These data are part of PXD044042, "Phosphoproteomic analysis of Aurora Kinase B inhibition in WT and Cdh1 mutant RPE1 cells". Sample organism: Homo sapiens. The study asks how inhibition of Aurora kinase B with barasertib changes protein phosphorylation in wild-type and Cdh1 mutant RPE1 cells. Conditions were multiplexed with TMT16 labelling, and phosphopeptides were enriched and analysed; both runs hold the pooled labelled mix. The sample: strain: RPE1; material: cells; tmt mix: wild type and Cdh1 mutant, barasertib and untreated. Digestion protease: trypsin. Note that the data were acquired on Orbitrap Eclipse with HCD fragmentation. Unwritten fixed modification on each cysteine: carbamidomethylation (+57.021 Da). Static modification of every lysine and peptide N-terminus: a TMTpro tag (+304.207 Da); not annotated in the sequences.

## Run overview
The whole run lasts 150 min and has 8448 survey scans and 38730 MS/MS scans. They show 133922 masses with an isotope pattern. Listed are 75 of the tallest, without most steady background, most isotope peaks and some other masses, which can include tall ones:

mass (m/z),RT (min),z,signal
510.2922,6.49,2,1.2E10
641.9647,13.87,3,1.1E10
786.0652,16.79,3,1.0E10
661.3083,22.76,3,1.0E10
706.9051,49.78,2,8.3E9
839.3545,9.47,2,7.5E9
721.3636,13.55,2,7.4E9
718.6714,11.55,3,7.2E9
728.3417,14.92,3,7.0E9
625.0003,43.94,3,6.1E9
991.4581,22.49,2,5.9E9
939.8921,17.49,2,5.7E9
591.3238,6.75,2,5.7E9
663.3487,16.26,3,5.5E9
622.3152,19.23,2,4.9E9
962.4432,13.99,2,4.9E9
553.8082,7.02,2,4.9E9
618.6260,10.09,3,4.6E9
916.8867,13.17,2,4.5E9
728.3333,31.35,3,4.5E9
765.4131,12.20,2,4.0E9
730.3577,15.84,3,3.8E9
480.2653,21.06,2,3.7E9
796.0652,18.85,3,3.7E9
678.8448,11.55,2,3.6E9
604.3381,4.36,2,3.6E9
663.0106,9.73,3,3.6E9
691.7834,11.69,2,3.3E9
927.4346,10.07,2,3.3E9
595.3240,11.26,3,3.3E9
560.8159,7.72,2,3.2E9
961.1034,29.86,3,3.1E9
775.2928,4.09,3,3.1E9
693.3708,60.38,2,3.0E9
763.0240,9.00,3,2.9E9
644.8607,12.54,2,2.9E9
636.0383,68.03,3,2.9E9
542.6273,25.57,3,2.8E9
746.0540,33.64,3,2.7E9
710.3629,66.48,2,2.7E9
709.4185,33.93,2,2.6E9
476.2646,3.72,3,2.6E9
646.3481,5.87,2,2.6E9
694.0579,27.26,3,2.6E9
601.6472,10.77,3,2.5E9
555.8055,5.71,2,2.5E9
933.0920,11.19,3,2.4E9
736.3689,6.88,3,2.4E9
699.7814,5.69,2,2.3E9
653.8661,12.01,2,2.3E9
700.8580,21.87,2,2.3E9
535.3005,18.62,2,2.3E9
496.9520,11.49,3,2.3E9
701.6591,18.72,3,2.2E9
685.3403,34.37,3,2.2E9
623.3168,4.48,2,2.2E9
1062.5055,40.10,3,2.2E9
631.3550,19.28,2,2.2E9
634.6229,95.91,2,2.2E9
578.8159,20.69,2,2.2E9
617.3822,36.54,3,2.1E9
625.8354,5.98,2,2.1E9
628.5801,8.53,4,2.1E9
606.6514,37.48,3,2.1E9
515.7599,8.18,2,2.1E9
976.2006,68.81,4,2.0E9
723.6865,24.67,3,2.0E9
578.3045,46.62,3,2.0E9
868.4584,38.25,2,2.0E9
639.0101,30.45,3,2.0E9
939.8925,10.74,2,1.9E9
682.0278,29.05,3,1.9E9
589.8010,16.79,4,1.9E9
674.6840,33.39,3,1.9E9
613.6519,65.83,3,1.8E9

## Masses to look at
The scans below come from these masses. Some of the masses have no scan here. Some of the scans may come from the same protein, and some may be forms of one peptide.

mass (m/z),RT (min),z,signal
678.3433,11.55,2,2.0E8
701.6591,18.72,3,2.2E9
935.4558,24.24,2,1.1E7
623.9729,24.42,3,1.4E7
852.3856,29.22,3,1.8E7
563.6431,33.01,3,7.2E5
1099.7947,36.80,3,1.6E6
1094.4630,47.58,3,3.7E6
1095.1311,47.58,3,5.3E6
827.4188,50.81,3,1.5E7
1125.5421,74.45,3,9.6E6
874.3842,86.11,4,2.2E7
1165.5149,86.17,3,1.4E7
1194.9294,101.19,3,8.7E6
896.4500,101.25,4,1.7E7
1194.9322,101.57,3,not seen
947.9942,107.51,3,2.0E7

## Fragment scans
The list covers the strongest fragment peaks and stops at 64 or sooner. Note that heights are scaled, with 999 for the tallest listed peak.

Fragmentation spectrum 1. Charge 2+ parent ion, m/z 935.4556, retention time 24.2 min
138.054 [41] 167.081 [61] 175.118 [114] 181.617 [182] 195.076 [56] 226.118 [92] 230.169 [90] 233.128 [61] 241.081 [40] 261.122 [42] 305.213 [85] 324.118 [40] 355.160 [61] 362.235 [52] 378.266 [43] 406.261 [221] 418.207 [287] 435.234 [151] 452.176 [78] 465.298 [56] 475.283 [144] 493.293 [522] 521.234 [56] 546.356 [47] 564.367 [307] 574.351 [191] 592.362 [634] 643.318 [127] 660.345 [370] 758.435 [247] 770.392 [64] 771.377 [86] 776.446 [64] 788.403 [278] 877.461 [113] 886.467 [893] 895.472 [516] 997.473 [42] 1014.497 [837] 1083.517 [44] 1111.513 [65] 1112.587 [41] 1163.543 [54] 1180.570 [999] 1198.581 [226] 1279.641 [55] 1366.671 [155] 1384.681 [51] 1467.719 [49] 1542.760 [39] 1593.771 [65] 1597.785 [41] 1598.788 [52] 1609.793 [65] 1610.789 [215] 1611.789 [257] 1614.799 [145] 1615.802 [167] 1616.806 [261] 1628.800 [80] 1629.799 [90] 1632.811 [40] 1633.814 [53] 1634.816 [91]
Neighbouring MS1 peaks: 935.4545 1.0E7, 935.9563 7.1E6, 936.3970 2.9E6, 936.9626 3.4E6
Interpreted peaks:
- 175.118: y1
- 226.118: internal QP
- 233.128: internal PY-CO
- 261.122: internal PY
- 305.213: tag ion
- 355.160: internal PEQ
- 378.266: a1
- 406.261: b1
- 418.207: y3-NH3
- 435.234: y3
- 465.298: a2
- 475.283: b2-H2O
- 493.293: b2
- 564.367: a3
- 574.351: b3-H2O
- 592.362: b3
- 643.318: y5-NH3
- 660.345: y5
- 758.435: b5-H3PO4
- 771.377: y6-NH3
- 788.403: y6
- 886.467: parent-H3PO4²⁺
- 997.473: y8-NH3
- 1014.497: y8
- 1083.517: y9-H3PO4
- 1112.587: b8-H3PO4
- 1180.570: y10-H3PO4
- 1279.641: y11-H3PO4
- 1366.671: y12-H3PO4
Best match: TSVPS[+79.9663]PEQPQPYR (99%)
Source protein: DENN domain-containing protein 1A (DENND1A, Q8TEH3)

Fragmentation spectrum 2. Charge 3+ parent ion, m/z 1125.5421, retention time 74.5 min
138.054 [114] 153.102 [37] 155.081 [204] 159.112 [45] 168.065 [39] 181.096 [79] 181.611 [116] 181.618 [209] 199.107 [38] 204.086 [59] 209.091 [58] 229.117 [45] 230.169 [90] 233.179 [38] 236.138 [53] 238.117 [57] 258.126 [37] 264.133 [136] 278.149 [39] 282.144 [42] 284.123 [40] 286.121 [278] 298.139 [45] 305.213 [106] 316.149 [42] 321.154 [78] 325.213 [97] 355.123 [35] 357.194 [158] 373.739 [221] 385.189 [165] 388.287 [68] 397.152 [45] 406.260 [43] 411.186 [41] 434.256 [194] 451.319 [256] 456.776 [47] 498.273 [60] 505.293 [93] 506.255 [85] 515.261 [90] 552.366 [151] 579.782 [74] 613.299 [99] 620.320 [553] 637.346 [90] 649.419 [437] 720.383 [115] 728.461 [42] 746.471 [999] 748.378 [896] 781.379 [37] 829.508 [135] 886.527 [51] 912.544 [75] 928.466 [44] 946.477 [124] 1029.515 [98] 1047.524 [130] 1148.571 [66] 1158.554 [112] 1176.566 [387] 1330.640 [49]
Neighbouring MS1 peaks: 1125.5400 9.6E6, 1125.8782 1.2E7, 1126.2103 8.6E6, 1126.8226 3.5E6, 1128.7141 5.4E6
Interpreted peaks: -
Best match: no peptide assigned

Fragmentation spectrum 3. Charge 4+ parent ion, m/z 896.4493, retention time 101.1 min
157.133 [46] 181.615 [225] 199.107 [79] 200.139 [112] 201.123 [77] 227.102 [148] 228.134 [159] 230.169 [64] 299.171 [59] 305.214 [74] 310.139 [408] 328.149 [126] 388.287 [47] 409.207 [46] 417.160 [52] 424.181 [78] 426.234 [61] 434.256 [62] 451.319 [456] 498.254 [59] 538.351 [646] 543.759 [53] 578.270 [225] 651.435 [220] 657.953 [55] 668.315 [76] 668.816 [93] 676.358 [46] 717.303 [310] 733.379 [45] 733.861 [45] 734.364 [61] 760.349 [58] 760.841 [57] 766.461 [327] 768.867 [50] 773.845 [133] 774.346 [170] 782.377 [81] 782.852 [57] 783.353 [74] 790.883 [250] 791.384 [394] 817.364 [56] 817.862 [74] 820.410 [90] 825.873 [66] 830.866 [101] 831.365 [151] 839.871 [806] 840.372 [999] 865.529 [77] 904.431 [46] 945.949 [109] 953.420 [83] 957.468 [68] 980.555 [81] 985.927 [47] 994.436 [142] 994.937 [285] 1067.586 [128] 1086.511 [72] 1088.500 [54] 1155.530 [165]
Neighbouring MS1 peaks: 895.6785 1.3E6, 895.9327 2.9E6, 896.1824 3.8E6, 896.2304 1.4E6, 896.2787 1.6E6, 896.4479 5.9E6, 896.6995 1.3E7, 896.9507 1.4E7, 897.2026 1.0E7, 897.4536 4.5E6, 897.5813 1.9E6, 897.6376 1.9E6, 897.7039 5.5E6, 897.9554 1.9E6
Interpreted peaks:
- 199.107: internal PT
- 200.139: internal LN-CO
- 201.123: internal TV
- 227.102: internal PE
- 228.134: internal LN
- 299.171: internal AIN
- 305.214: tag ion
- 310.139: internal PET-H2O
- 328.149: internal PET
- 417.160: internal SDVD
- 426.234: internal PTLN
- 434.256: b1
- 451.319: y1
- 498.254: internal PETVA
- 538.351: y2
- 543.759: b7²⁺
- 578.270: b8-H3PO4²⁺
- 651.435: y3
- 676.358: b3
- 717.303: b10-H2O²⁺
- 733.379: b4
- 733.861: b11-H3PO4²⁺
- 734.364: b11-H3PO4²⁺ iso1
- 766.461: y4
- 773.845: b11-H2O²⁺
- 774.346: b11-H2O²⁺ iso1
- 782.852: b11²⁺
- 783.353: b11²⁺ iso1
- 790.883: b12-H3PO4²⁺
- 791.384: b12-H3PO4²⁺ iso1
- 820.410: b5
- 830.866: b12-H2O²⁺
- 831.365: b12-NH3²⁺
- 839.871: b12²⁺
- 840.372: b12²⁺ iso1
- 865.529: y5
- 957.468: b6
- 980.555: y6
- 994.436: b15-H2O²⁺
- 994.937: b15-NH3²⁺
- 1067.586: y7
- 1086.511: b7
- 1088.500: b17²⁺
- 1155.530: b8-H3PO4
Best match: ENQGSHES[+79.9663]PTLNPETVAINLSDVDLSK (98%)
Source protein: Tumor necrosis factor receptor superfamily member 6 (FAS, P25445)

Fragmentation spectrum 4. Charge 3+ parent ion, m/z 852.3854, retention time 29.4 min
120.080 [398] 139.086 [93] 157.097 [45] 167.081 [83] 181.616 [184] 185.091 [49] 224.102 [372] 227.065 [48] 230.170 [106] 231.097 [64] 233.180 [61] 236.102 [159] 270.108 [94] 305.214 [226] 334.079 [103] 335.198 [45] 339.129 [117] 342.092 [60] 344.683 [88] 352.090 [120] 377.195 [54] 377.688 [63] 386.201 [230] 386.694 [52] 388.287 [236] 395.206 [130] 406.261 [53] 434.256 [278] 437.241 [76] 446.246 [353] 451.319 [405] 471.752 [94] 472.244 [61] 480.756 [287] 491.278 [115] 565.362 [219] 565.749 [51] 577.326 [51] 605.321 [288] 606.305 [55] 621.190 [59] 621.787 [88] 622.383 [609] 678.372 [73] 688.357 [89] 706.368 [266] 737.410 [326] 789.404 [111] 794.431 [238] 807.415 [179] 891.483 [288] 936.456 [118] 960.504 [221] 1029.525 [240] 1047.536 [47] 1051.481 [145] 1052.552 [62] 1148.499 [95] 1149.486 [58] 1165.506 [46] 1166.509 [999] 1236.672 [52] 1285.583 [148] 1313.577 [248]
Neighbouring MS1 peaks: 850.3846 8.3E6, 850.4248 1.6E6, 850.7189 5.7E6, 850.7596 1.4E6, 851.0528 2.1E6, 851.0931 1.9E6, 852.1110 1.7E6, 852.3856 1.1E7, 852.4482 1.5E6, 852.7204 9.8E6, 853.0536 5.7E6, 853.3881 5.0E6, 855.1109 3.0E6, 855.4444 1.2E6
Interpreted peaks: -
Best match: unidentified

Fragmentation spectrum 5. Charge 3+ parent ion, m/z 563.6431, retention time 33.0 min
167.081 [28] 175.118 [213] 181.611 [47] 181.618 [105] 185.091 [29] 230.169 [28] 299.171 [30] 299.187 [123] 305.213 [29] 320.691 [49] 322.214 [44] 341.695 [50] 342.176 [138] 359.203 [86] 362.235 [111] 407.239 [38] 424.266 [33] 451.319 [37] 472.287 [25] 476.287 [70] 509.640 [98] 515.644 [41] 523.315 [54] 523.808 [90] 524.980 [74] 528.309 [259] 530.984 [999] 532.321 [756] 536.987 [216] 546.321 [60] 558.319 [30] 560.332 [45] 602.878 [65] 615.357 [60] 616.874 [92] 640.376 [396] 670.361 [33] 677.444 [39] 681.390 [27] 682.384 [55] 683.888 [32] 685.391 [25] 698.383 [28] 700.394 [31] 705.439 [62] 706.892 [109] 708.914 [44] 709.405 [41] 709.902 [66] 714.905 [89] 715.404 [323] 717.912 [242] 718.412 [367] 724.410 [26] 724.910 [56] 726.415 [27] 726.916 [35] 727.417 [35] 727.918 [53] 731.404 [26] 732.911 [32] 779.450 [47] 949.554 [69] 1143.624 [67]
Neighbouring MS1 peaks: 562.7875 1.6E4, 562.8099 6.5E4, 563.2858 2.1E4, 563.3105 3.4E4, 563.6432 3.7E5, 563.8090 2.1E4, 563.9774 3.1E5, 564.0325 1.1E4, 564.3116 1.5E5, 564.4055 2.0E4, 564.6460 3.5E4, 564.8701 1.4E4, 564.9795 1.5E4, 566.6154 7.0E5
Interpreted peaks:
- 167.081: internal PS-H2O
- 175.118: y1
- 185.091: internal PS
- 305.213: tag ion
- 320.691: y6²⁺
- 342.176: y3-NH3
- 359.203: y3
- 362.235: b1
- 424.266: internal PGLR
- 472.287: y4
- 476.287: b7-H3PO4²⁺
- 523.315: y10-H2O²⁺
- 523.808: y10-NH3²⁺
- 528.309: b3-H3PO4
- 530.984: parent-H3PO4³⁺
- 532.321: y10²⁺
- 560.332: b9-H3PO4²⁺
- 615.357: y12-H3PO4²⁺
- 616.874: b10-H3PO4²⁺
- 640.376: y6
- 682.384: b5-H3PO4
- 708.914: b12-H3PO4²⁺
- 779.450: y7-NH3
- 949.554: y9-NH3
Best match: GPS[+79.9663]PGLRPALPSR (99%)
Source protein: Polycystin-1 (PKD1, P98161)

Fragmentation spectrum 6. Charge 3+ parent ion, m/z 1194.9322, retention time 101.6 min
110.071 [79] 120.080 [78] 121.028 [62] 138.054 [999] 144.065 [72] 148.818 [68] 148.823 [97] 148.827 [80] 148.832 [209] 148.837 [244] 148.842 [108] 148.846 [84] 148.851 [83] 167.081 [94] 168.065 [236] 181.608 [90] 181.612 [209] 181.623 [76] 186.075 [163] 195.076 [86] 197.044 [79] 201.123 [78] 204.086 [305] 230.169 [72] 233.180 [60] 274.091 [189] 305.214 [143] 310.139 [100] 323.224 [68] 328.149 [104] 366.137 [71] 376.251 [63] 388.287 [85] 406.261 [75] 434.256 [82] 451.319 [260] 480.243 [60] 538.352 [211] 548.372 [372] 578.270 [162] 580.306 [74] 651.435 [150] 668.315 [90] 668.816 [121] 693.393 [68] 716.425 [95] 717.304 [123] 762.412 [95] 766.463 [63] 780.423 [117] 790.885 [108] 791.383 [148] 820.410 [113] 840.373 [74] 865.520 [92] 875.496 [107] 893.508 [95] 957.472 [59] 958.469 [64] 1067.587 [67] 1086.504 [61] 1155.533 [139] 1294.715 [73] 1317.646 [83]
Same neutral mass as scan 3, in a different charge state and at about the same time. Recurring here: scan 3's b5, b6, b7, y1, y2, y3, y4 and y7.
Interpreted peaks:
- 110.071: immonium H
- 305.214: tag ion
- 310.139: internal PET-H2O
- 328.149: internal PET
- 406.261: a1
- 434.256: b1
- 451.319: y1
- 538.352: y2
- 578.270: b8-H3PO4²⁺
- 651.435: y3
- 717.304: b10-H2O²⁺
- 766.463: y4
- 790.885: b12-H3PO4²⁺
- 791.383: b12-H3PO4²⁺ iso1
- 820.410: b5
- 957.472: b6
- 958.469: b6 iso1
- 1067.587: y7
- 1086.504: b7
- 1155.533: b8-H3PO4
- 1294.715: y9
Best match: ENQGSHES[+79.9663]PTLNPETVAINLSDVDLSK (98%)
Source protein: Tumor necrosis factor receptor superfamily member 6 (FAS, P25445)

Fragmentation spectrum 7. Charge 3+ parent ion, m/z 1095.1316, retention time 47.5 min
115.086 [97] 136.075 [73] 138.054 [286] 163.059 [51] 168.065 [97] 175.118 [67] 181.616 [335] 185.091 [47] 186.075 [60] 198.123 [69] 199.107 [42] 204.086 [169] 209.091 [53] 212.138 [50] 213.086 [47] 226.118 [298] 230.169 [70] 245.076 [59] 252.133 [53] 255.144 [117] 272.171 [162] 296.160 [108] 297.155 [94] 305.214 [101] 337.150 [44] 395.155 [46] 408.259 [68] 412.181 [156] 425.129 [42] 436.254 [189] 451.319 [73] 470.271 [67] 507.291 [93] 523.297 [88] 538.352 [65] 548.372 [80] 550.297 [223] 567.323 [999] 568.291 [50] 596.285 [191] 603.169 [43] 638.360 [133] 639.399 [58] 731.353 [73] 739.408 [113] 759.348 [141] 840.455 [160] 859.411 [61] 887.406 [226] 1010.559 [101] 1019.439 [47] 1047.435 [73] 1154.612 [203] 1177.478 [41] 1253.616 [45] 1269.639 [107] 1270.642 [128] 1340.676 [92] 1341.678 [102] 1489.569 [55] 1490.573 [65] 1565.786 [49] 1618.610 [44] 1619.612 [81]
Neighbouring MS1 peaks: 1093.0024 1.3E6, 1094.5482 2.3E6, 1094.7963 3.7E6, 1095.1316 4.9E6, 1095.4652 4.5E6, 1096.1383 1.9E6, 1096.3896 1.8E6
Interpreted peaks:
- 136.075: immonium Y
- 175.118: y1
- 198.123: internal PQ-CO
- 199.107: internal PT
- 226.118: internal PQ
- 245.076: internal ED
- 255.144: y2-NH3
- 272.171: y2
- 296.160: internal PPT
- 297.155: internal PQA
- 305.214: tag ion
- 408.259: a1
- 412.181: internal PQAD
- 436.254: b1
- 470.271: y4
- 550.297: y5-NH3
- 567.323: y5
- 568.291: a2
- 596.285: b2
- 638.360: y6
- 731.353: a3
- 739.408: y7
- 759.348: b3
- 840.455: y8
- 859.411: a4
- 887.406: b4
- 1010.559: y10
- 1019.439: a5
- 1047.435: b5
- 1154.612: y12
- 1269.639: y13
- 1270.642: y13 iso1
- 1340.676: y14
- 1341.678: y14 iso1
- 1489.569: b9-H3PO4
- 1490.573: b9-H3PO4 iso1
- 1565.786: y16
- 1618.610: b10-H3PO4
- 1619.612: b10-H3PO4 iso1
Best match: MCYQCES[+79.9663]EDEPQADGSGLTTAPPTPR via the M+2 peak (99%)
Source protein: Vezatin (VEZT, Q9HBM0)

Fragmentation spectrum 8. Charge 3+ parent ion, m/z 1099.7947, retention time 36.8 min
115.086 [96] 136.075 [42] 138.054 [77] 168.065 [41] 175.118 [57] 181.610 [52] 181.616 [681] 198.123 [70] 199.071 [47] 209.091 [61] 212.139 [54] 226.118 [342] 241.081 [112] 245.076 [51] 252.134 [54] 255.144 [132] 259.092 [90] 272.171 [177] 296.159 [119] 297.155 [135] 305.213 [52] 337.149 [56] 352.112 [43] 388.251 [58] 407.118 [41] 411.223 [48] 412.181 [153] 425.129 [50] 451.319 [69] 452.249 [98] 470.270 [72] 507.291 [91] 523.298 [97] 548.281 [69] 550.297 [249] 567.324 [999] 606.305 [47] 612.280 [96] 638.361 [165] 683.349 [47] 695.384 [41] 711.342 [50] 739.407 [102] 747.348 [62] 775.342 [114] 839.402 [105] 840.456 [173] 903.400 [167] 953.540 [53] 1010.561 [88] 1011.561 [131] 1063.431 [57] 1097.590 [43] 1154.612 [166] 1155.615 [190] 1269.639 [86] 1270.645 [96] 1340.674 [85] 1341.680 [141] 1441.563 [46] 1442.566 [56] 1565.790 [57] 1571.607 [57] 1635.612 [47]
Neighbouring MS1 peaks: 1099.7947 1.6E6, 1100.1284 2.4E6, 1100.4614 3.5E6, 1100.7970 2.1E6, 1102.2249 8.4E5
Interpreted peaks:
- 136.075: immonium Y
- 175.118: y1
- 198.123: internal PQ-CO
- 226.118: internal PQ
- 245.076: internal ED
- 255.144: y2-NH3
- 272.171: y2
- 296.159: internal PPT
- 297.155: internal PQA
- 305.213: tag ion
- 412.181: internal PQAD
- 452.249: b1
- 470.270: y4
- 548.281: b2-CH4SO
- 550.297: y5-NH3
- 567.324: y5
- 612.280: b2
- 638.361: y6
- 711.342: b3-CH4SO
- 739.407: y7
- 747.348: a3
- 775.342: b3
- 839.402: y17-NH3²⁺
- 840.456: y8
- 903.400: b4
- 953.540: y9
- 1010.561: y10
- 1063.431: b5
- 1097.590: y11
- 1154.612: y12
- 1155.615: y12 iso1
- 1269.639: y13
- 1270.645: y13 iso1
- 1340.674: y14
- 1565.790: y16
Best match: M[+15.9949]CYQCES[+79.9663]EDEPQADGSGLTTAPPTPR (99%)
Source protein: Vezatin (VEZT, Q9HBM0)

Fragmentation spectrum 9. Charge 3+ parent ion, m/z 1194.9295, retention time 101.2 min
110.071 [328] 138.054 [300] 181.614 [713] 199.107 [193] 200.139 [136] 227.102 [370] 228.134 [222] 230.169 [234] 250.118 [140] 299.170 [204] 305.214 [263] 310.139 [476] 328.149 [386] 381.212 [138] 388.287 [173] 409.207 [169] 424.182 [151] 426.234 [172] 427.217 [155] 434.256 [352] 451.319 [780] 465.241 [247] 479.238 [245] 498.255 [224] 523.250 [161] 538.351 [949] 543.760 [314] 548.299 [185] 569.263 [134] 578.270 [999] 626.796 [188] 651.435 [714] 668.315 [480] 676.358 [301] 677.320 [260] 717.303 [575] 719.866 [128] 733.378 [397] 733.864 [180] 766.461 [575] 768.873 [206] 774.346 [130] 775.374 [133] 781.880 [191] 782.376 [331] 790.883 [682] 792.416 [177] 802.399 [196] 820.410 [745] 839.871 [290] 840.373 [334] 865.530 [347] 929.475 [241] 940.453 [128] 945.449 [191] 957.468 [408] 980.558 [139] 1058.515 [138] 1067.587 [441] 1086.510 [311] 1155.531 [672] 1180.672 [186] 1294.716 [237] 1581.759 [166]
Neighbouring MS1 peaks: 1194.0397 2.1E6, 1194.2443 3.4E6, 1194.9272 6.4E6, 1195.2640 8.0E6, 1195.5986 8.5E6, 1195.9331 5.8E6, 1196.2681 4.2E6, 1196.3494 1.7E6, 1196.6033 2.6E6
Same neutral mass as scan 3, in a different charge state and at about the same time. The peaks in common include scan 3's b12²⁺, y1, y2, y3, y4, y5, y6 and y7.
Interpreted peaks:
- 110.071: immonium H
- 199.107: internal PT
- 200.139: internal LN-CO
- 227.102: internal PE
- 228.134: internal LN
- 299.170: internal AIN
- 305.214: tag ion
- 310.139: internal PET-H2O
- 328.149: internal PET
- 426.234: internal PTLN
- 427.217: internal PETV
- 434.256: b1
- 451.319: y1
- 479.238: b6²⁺
- 498.255: internal PETVA
- 538.351: y2
- 543.760: b7²⁺
- 548.299: b2
- 578.270: b8-H3PO4²⁺
- 626.796: b9-H3PO4²⁺
- 651.435: y3
- 676.358: b3
- 677.320: b10-H3PO4²⁺
- 717.303: b10-H2O²⁺
- 733.378: b4
- 733.864: b11-H3PO4²⁺
- 766.461: y4
- 790.883: b12-H3PO4²⁺
- 792.416: a5
- 802.399: b5-H2O
- 820.410: b5
- 839.871: b12²⁺
- 840.373: b12²⁺ iso1
- 865.530: y5
- 929.475: a6
- 957.468: b6
- 980.558: y6
- 1058.515: a7
- 1067.587: y7
- 1086.510: b7
- 1155.531: b8-H3PO4
- 1180.672: y8
- 1294.716: y9
Best match: ENQGSHES[+79.9663]PTLNPETVAINLSDVDLSK (99%)
Source protein: Tumor necrosis factor receptor superfamily member 6 (FAS, P25445)

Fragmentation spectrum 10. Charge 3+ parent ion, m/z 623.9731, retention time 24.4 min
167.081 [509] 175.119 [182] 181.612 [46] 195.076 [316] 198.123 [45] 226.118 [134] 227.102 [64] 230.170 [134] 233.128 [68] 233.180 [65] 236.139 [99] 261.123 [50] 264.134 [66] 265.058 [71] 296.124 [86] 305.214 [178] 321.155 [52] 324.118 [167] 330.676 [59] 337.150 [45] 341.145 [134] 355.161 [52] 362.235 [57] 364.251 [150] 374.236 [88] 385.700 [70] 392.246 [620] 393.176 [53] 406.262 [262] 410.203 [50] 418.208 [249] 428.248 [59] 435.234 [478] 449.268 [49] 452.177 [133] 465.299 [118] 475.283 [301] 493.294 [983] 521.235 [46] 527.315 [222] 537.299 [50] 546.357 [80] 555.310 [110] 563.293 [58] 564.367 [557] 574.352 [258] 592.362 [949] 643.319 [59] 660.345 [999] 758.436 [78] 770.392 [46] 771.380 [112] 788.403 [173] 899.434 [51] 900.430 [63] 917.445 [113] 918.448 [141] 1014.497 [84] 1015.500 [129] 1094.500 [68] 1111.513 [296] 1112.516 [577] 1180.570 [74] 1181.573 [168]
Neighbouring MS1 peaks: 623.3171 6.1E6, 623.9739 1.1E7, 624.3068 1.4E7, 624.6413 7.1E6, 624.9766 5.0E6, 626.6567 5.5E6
Same neutral mass as scan 1, in a different charge state and at about the same time. The peaks in common include scan 1's b1, b2, b3, y1, y3, y5, y6 and y8.
Interpreted peaks:
- 175.119: y1
- 198.123: internal QP-CO
- 226.118: internal QP
- 227.102: internal PE
- 233.128: internal PY-CO
- 261.123: internal PY
- 265.058: internal PS[+79.9663]
- 305.214: tag ion
- 321.155: y2-NH3
- 330.676: y5²⁺
- 337.150: internal PEQ-H2O
- 355.161: internal PEQ
- 406.262: b1
- 418.208: y3-NH3
- 435.234: y3
- 465.299: a2
- 475.283: b2-H2O
- 493.294: b2
- 563.293: y4
- 564.367: a3
- 574.352: b3-H2O
- 592.362: b3
- 643.319: y5-NH3
- 660.345: y5
- 758.436: b5-H3PO4
- 771.380: y6-NH3
- 788.403: y6
- 899.434: y7-H2O
- 917.445: y7
- 1014.497: y8
- 1180.570: y10-H3PO4
Best match: TSVPS[+79.9663]PEQPQPYR (99%)
Source protein: DENN domain-containing protein 1A (DENND1A, Q8TEH3)

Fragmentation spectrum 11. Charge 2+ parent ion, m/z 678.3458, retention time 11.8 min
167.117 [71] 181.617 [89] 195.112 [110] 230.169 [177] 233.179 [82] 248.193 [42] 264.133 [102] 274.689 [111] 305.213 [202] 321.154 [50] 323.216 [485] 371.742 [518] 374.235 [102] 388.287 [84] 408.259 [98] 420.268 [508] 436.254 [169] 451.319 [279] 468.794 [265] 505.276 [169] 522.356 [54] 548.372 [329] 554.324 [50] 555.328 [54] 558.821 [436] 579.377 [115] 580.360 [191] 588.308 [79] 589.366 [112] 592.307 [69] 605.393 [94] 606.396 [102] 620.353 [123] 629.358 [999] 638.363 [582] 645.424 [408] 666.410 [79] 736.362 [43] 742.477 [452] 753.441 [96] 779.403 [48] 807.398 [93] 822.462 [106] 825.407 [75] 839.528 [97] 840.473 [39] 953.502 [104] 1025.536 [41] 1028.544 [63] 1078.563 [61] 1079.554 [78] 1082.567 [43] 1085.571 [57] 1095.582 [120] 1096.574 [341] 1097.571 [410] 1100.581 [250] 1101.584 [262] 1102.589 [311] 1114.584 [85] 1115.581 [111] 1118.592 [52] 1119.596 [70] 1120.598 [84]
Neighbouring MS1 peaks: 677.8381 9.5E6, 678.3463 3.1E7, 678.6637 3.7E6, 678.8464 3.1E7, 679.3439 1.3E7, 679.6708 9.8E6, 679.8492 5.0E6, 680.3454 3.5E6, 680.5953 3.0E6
Interpreted peaks:
- 305.213: tag ion
- 408.259: a1
- 436.254: b1
- 451.319: y1
- 505.276: b2-H3PO4
- 522.356: y2
- 579.377: y3
- 592.307: b3-H3PO4
- 629.358: parent-H3PO4²⁺
- 666.410: y4
- 736.362: b5-H3PO4
- 753.441: y5
- 807.398: b6-H3PO4
- 822.462: y6-H3PO4
Best match: MS[+79.9663]SSGAK (98%)
Source protein: 2',3'-cyclic-nucleotide 3'-phosphodiesterase (CNP, P09543)

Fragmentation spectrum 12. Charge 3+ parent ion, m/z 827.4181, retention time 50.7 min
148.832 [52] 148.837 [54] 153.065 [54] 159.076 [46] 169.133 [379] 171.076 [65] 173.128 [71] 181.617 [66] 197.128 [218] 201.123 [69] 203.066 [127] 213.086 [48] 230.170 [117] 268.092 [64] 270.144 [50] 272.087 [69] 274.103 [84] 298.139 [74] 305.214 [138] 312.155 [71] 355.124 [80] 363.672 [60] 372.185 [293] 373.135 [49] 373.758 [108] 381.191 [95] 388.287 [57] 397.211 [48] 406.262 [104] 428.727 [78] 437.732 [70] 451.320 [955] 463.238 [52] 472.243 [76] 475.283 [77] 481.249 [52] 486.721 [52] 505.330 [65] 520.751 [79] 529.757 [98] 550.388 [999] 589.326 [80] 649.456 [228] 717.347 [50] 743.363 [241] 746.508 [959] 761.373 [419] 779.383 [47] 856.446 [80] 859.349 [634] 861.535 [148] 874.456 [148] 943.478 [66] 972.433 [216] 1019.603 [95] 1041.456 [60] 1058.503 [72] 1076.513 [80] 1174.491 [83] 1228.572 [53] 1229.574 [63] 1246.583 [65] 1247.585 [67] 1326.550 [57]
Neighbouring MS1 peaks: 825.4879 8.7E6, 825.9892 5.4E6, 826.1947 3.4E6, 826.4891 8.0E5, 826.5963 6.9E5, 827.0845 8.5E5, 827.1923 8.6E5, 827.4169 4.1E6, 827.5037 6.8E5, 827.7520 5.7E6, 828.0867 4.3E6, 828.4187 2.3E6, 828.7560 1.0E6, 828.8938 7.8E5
Interpreted peaks:
- 159.076: internal SA
- 169.133: internal PV-CO
- 173.128: internal LS-CO
- 197.128: internal PV
- 201.123: internal LS
- 203.066: internal SD
- 213.086: internal DP
- 274.103: internal SAD
- 305.214: tag ion
- 312.155: internal DPV
- 373.758: y4²⁺
- 406.262: b1
- 451.320: y1
- 475.283: b2-H3PO4
- 550.388: y2
- 589.326: b3-H3PO4
- 649.456: y3
- 746.508: y4
- 761.373: b5-H3PO4
- 859.349: b5
- 861.535: y5
- 874.456: b6-H3PO4
- 972.433: b6
- 1019.603: y7
- 1041.456: b7-H2O
- 1076.513: b8-H3PO4
- 1174.491: b8
Best match: TS[+79.9663]NGDLSDSTVSADPVVK (98%)
Source protein: WASH complex subunit 4 (WASHC4, Q2M389)

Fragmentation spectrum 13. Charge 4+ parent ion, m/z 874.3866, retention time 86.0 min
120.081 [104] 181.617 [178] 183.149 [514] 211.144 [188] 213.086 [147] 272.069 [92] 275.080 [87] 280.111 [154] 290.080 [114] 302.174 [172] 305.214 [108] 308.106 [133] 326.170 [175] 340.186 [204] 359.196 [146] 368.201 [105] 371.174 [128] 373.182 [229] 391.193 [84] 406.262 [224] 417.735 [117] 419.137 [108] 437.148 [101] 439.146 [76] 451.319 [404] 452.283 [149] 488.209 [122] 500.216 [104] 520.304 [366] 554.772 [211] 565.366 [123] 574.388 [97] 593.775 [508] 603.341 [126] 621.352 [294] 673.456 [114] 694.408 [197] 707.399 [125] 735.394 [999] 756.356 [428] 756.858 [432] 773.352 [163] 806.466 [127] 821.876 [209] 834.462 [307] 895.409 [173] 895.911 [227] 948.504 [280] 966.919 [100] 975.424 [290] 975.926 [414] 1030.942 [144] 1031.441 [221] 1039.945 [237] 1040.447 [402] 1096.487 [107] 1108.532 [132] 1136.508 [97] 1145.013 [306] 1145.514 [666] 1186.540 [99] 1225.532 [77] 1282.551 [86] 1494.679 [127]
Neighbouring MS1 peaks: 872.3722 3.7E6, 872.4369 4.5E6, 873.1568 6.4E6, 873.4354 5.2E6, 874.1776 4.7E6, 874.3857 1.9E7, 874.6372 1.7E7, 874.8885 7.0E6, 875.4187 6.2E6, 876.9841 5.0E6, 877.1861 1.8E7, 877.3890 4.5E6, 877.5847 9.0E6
Interpreted peaks:
- 120.081: immonium F
- 183.149: internal PI-CO
- 211.144: internal PI
- 272.069: internal EC-H2O
- 275.080: internal NC
- 280.111: internal CF-CO
- 290.080: internal EC
- 305.214: tag ion
- 308.106: internal CF
- 326.170: internal PLD
- 340.186: internal PIE
- 371.174: internal CPI
- 373.182: y3-H3PO4
- 406.262: b1
- 419.137: internal ECF-H2O
- 437.148: internal ECF
- 439.146: internal CFM
- 488.209: y4-H3PO4
- 500.216: internal CPIE
- 520.304: b2
- 593.775: y10-H3PO4²⁺
- 603.341: b3-H2O
- 621.352: b3
- 707.399: a4
- 735.394: b4
- 756.356: y13-H3PO4²⁺
- 756.858: y13-H3PO4²⁺ iso1
- 773.352: y6-H3PO4
- 806.466: a5
- 821.876: y14-H3PO4²⁺
- 834.462: b5
- 895.409: y15-H3PO4²⁺
- 895.911: y15-H3PO4²⁺ iso1
- 948.504: b6
- 975.424: y16-H3PO4²⁺
- 975.926: y16-H3PO4²⁺ iso1
- 1039.945: y17-H3PO4²⁺
- 1040.447: y17-H3PO4²⁺ iso1
- 1096.487: y18-H3PO4²⁺
- 1108.532: b7
- 1145.013: y19-H3PO4²⁺
- 1145.514: y19-H3PO4²⁺ iso1
- 1186.540: y10-H3PO4
Best match: TNTNVNCPIECFMPLDVQADREDS[+79.9663]RE (99%)
Source protein: Fibronectin (FN1, P02751)

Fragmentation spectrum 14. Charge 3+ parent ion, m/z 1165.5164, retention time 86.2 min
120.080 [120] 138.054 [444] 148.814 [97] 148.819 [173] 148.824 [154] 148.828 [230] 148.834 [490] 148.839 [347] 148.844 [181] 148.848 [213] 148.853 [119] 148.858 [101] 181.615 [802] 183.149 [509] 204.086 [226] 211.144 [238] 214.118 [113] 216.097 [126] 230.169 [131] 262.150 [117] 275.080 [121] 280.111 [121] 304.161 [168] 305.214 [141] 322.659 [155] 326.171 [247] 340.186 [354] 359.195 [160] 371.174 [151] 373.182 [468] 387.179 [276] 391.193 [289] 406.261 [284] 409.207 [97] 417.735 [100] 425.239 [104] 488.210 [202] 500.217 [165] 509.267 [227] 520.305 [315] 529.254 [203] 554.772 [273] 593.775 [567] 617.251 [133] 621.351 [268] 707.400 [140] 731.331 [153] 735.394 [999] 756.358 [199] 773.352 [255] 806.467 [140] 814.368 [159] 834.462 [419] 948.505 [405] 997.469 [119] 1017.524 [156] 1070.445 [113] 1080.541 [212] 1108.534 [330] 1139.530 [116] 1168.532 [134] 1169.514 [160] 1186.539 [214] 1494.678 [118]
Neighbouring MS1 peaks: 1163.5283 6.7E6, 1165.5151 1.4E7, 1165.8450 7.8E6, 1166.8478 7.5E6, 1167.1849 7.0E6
The same neutral mass as scan 13, in a different charge state and at about the same time. Shared peaks include scan 13's b1, b2, b3, b4, b5, b6 and b7.
Interpreted peaks:
- 120.080: immonium F
- 304.161: y2
- 305.214: tag ion
- 326.171: internal PLD
- 340.186: internal PIE
- 371.174: internal CPI
- 373.182: y3-H3PO4
- 387.179: y6-H3PO4²⁺
- 406.261: b1
- 425.239: internal PLDV
- 488.210: y4-H3PO4
- 500.217: internal CPIE
- 520.305: b2
- 593.775: y10-H3PO4²⁺
- 617.251: y5-H3PO4
- 621.351: b3
- 707.400: a4
- 735.394: b4
- 756.358: y13-H3PO4²⁺
- 773.352: y6-H3PO4
- 806.467: a5
- 834.462: b5
- 948.505: b6
- 1080.541: a7
- 1108.534: b7
- 1186.539: y10-H3PO4
Best match: TNTNVNCPIECFMPLDVQADREDS[+79.9663]RE (99%)
Source protein: Fibronectin (FN1, P02751)

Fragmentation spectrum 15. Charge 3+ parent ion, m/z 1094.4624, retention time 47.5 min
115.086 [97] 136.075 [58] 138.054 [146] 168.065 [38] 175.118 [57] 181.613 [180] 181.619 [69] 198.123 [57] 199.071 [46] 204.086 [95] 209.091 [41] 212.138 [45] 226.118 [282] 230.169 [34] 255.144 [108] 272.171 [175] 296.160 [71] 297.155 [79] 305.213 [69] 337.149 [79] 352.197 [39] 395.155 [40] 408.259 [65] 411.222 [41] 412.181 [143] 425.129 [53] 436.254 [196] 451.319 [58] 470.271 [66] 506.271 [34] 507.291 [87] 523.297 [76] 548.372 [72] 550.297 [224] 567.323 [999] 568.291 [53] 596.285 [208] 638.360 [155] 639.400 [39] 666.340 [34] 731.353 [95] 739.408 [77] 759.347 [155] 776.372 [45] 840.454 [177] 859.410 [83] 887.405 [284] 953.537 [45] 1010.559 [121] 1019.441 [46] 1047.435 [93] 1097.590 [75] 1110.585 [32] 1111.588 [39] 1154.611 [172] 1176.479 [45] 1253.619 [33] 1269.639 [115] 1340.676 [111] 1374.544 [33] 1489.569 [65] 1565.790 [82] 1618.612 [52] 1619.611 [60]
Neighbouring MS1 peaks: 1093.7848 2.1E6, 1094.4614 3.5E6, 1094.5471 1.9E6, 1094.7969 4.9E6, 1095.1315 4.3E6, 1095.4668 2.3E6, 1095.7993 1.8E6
Against scan 8, the neutral mass is about 16.00 Da lighter. Shared peaks include scan 8's y8, y9, y10, y11, y12, y13, y14 and y16. Moved by the same mass: that scan's b1 to 436.254, b2 to 596.285, b3 to 759.347, b4 to 887.405, b5 to 1047.435.
Interpreted peaks:
- 136.075: immonium Y
- 175.118: y1
- 198.123: internal PQ-CO
- 226.118: internal PQ
- 255.144: y2-NH3
- 272.171: y2
- 296.160: internal PPT
- 297.155: internal PQA
- 305.213: tag ion
- 408.259: a1
- 412.181: internal PQAD
- 436.254: b1
- 470.271: y4
- 550.297: y5-NH3
- 567.323: y5
- 568.291: a2
- 596.285: b2
- 638.360: y6
- 731.353: a3
- 739.408: y7
- 759.347: b3
- 840.454: y8
- 859.410: a4
- 887.405: b4
- 953.537: y9
- 1010.559: y10
- 1019.441: a5
- 1047.435: b5
- 1097.590: y11
- 1154.611: y12
- 1176.479: b6
- 1269.639: y13
- 1340.676: y14
- 1374.544: b8-H3PO4
- 1489.569: b9-H3PO4
- 1565.790: y16
- 1618.612: b10-H3PO4
- 1619.611: b10-H3PO4 iso1
Best match: MCYQCES[+79.9663]EDEPQADGSGLTTAPPTPR (99%)
Source protein: Vezatin (VEZT, Q9HBM0)

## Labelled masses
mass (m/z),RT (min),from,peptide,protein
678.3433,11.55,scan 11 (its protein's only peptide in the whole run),MS[+79.9663]SSGAK,CNP (rests on one peptide)
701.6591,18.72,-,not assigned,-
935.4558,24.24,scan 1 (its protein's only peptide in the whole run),TSVPS[+79.9663]PEQPQPYR,DENND1A (rests on one peptide)
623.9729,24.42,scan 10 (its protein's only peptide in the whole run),TSVPS[+79.9663]PEQPQPYR,DENND1A (rests on one peptide)
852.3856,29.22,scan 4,not assigned,-
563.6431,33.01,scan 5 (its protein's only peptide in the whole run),GPS[+79.9663]PGLRPALPSR,PKD1 (rests on one peptide)
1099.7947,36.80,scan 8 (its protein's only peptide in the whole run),M[+15.9949]CYQCES[+79.9663]EDEPQADGSGLTTAPPTPR,VEZT (rests on one peptide)
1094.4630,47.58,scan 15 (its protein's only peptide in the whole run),MCYQCES[+79.9663]EDEPQADGSGLTTAPPTPR,VEZT (rests on one peptide)
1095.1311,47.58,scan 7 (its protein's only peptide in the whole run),MCYQCES[+79.9663]EDEPQADGSGLTTAPPTPR via the M+2 peak,VEZT (rests on one peptide)
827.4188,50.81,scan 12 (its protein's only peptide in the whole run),TS[+79.9663]NGDLSDSTVSADPVVK,WASHC4 (rests on one peptide)
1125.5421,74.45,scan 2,not assigned,-
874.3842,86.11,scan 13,TNTNVNCPIECFMPLDVQADREDS[+79.9663]RE,FN1
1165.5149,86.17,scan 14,TNTNVNCPIECFMPLDVQADREDS[+79.9663]RE,FN1
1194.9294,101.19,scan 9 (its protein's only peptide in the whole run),ENQGSHES[+79.9663]PTLNPETVAINLSDVDLSK,FAS (rests on one peptide)
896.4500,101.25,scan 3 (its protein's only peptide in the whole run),ENQGSHES[+79.9663]PTLNPETVAINLSDVDLSK,FAS (rests on one peptide)
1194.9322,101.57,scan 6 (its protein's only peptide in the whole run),ENQGSHES[+79.9663]PTLNPETVAINLSDVDLSK,FAS (rests on one peptide)
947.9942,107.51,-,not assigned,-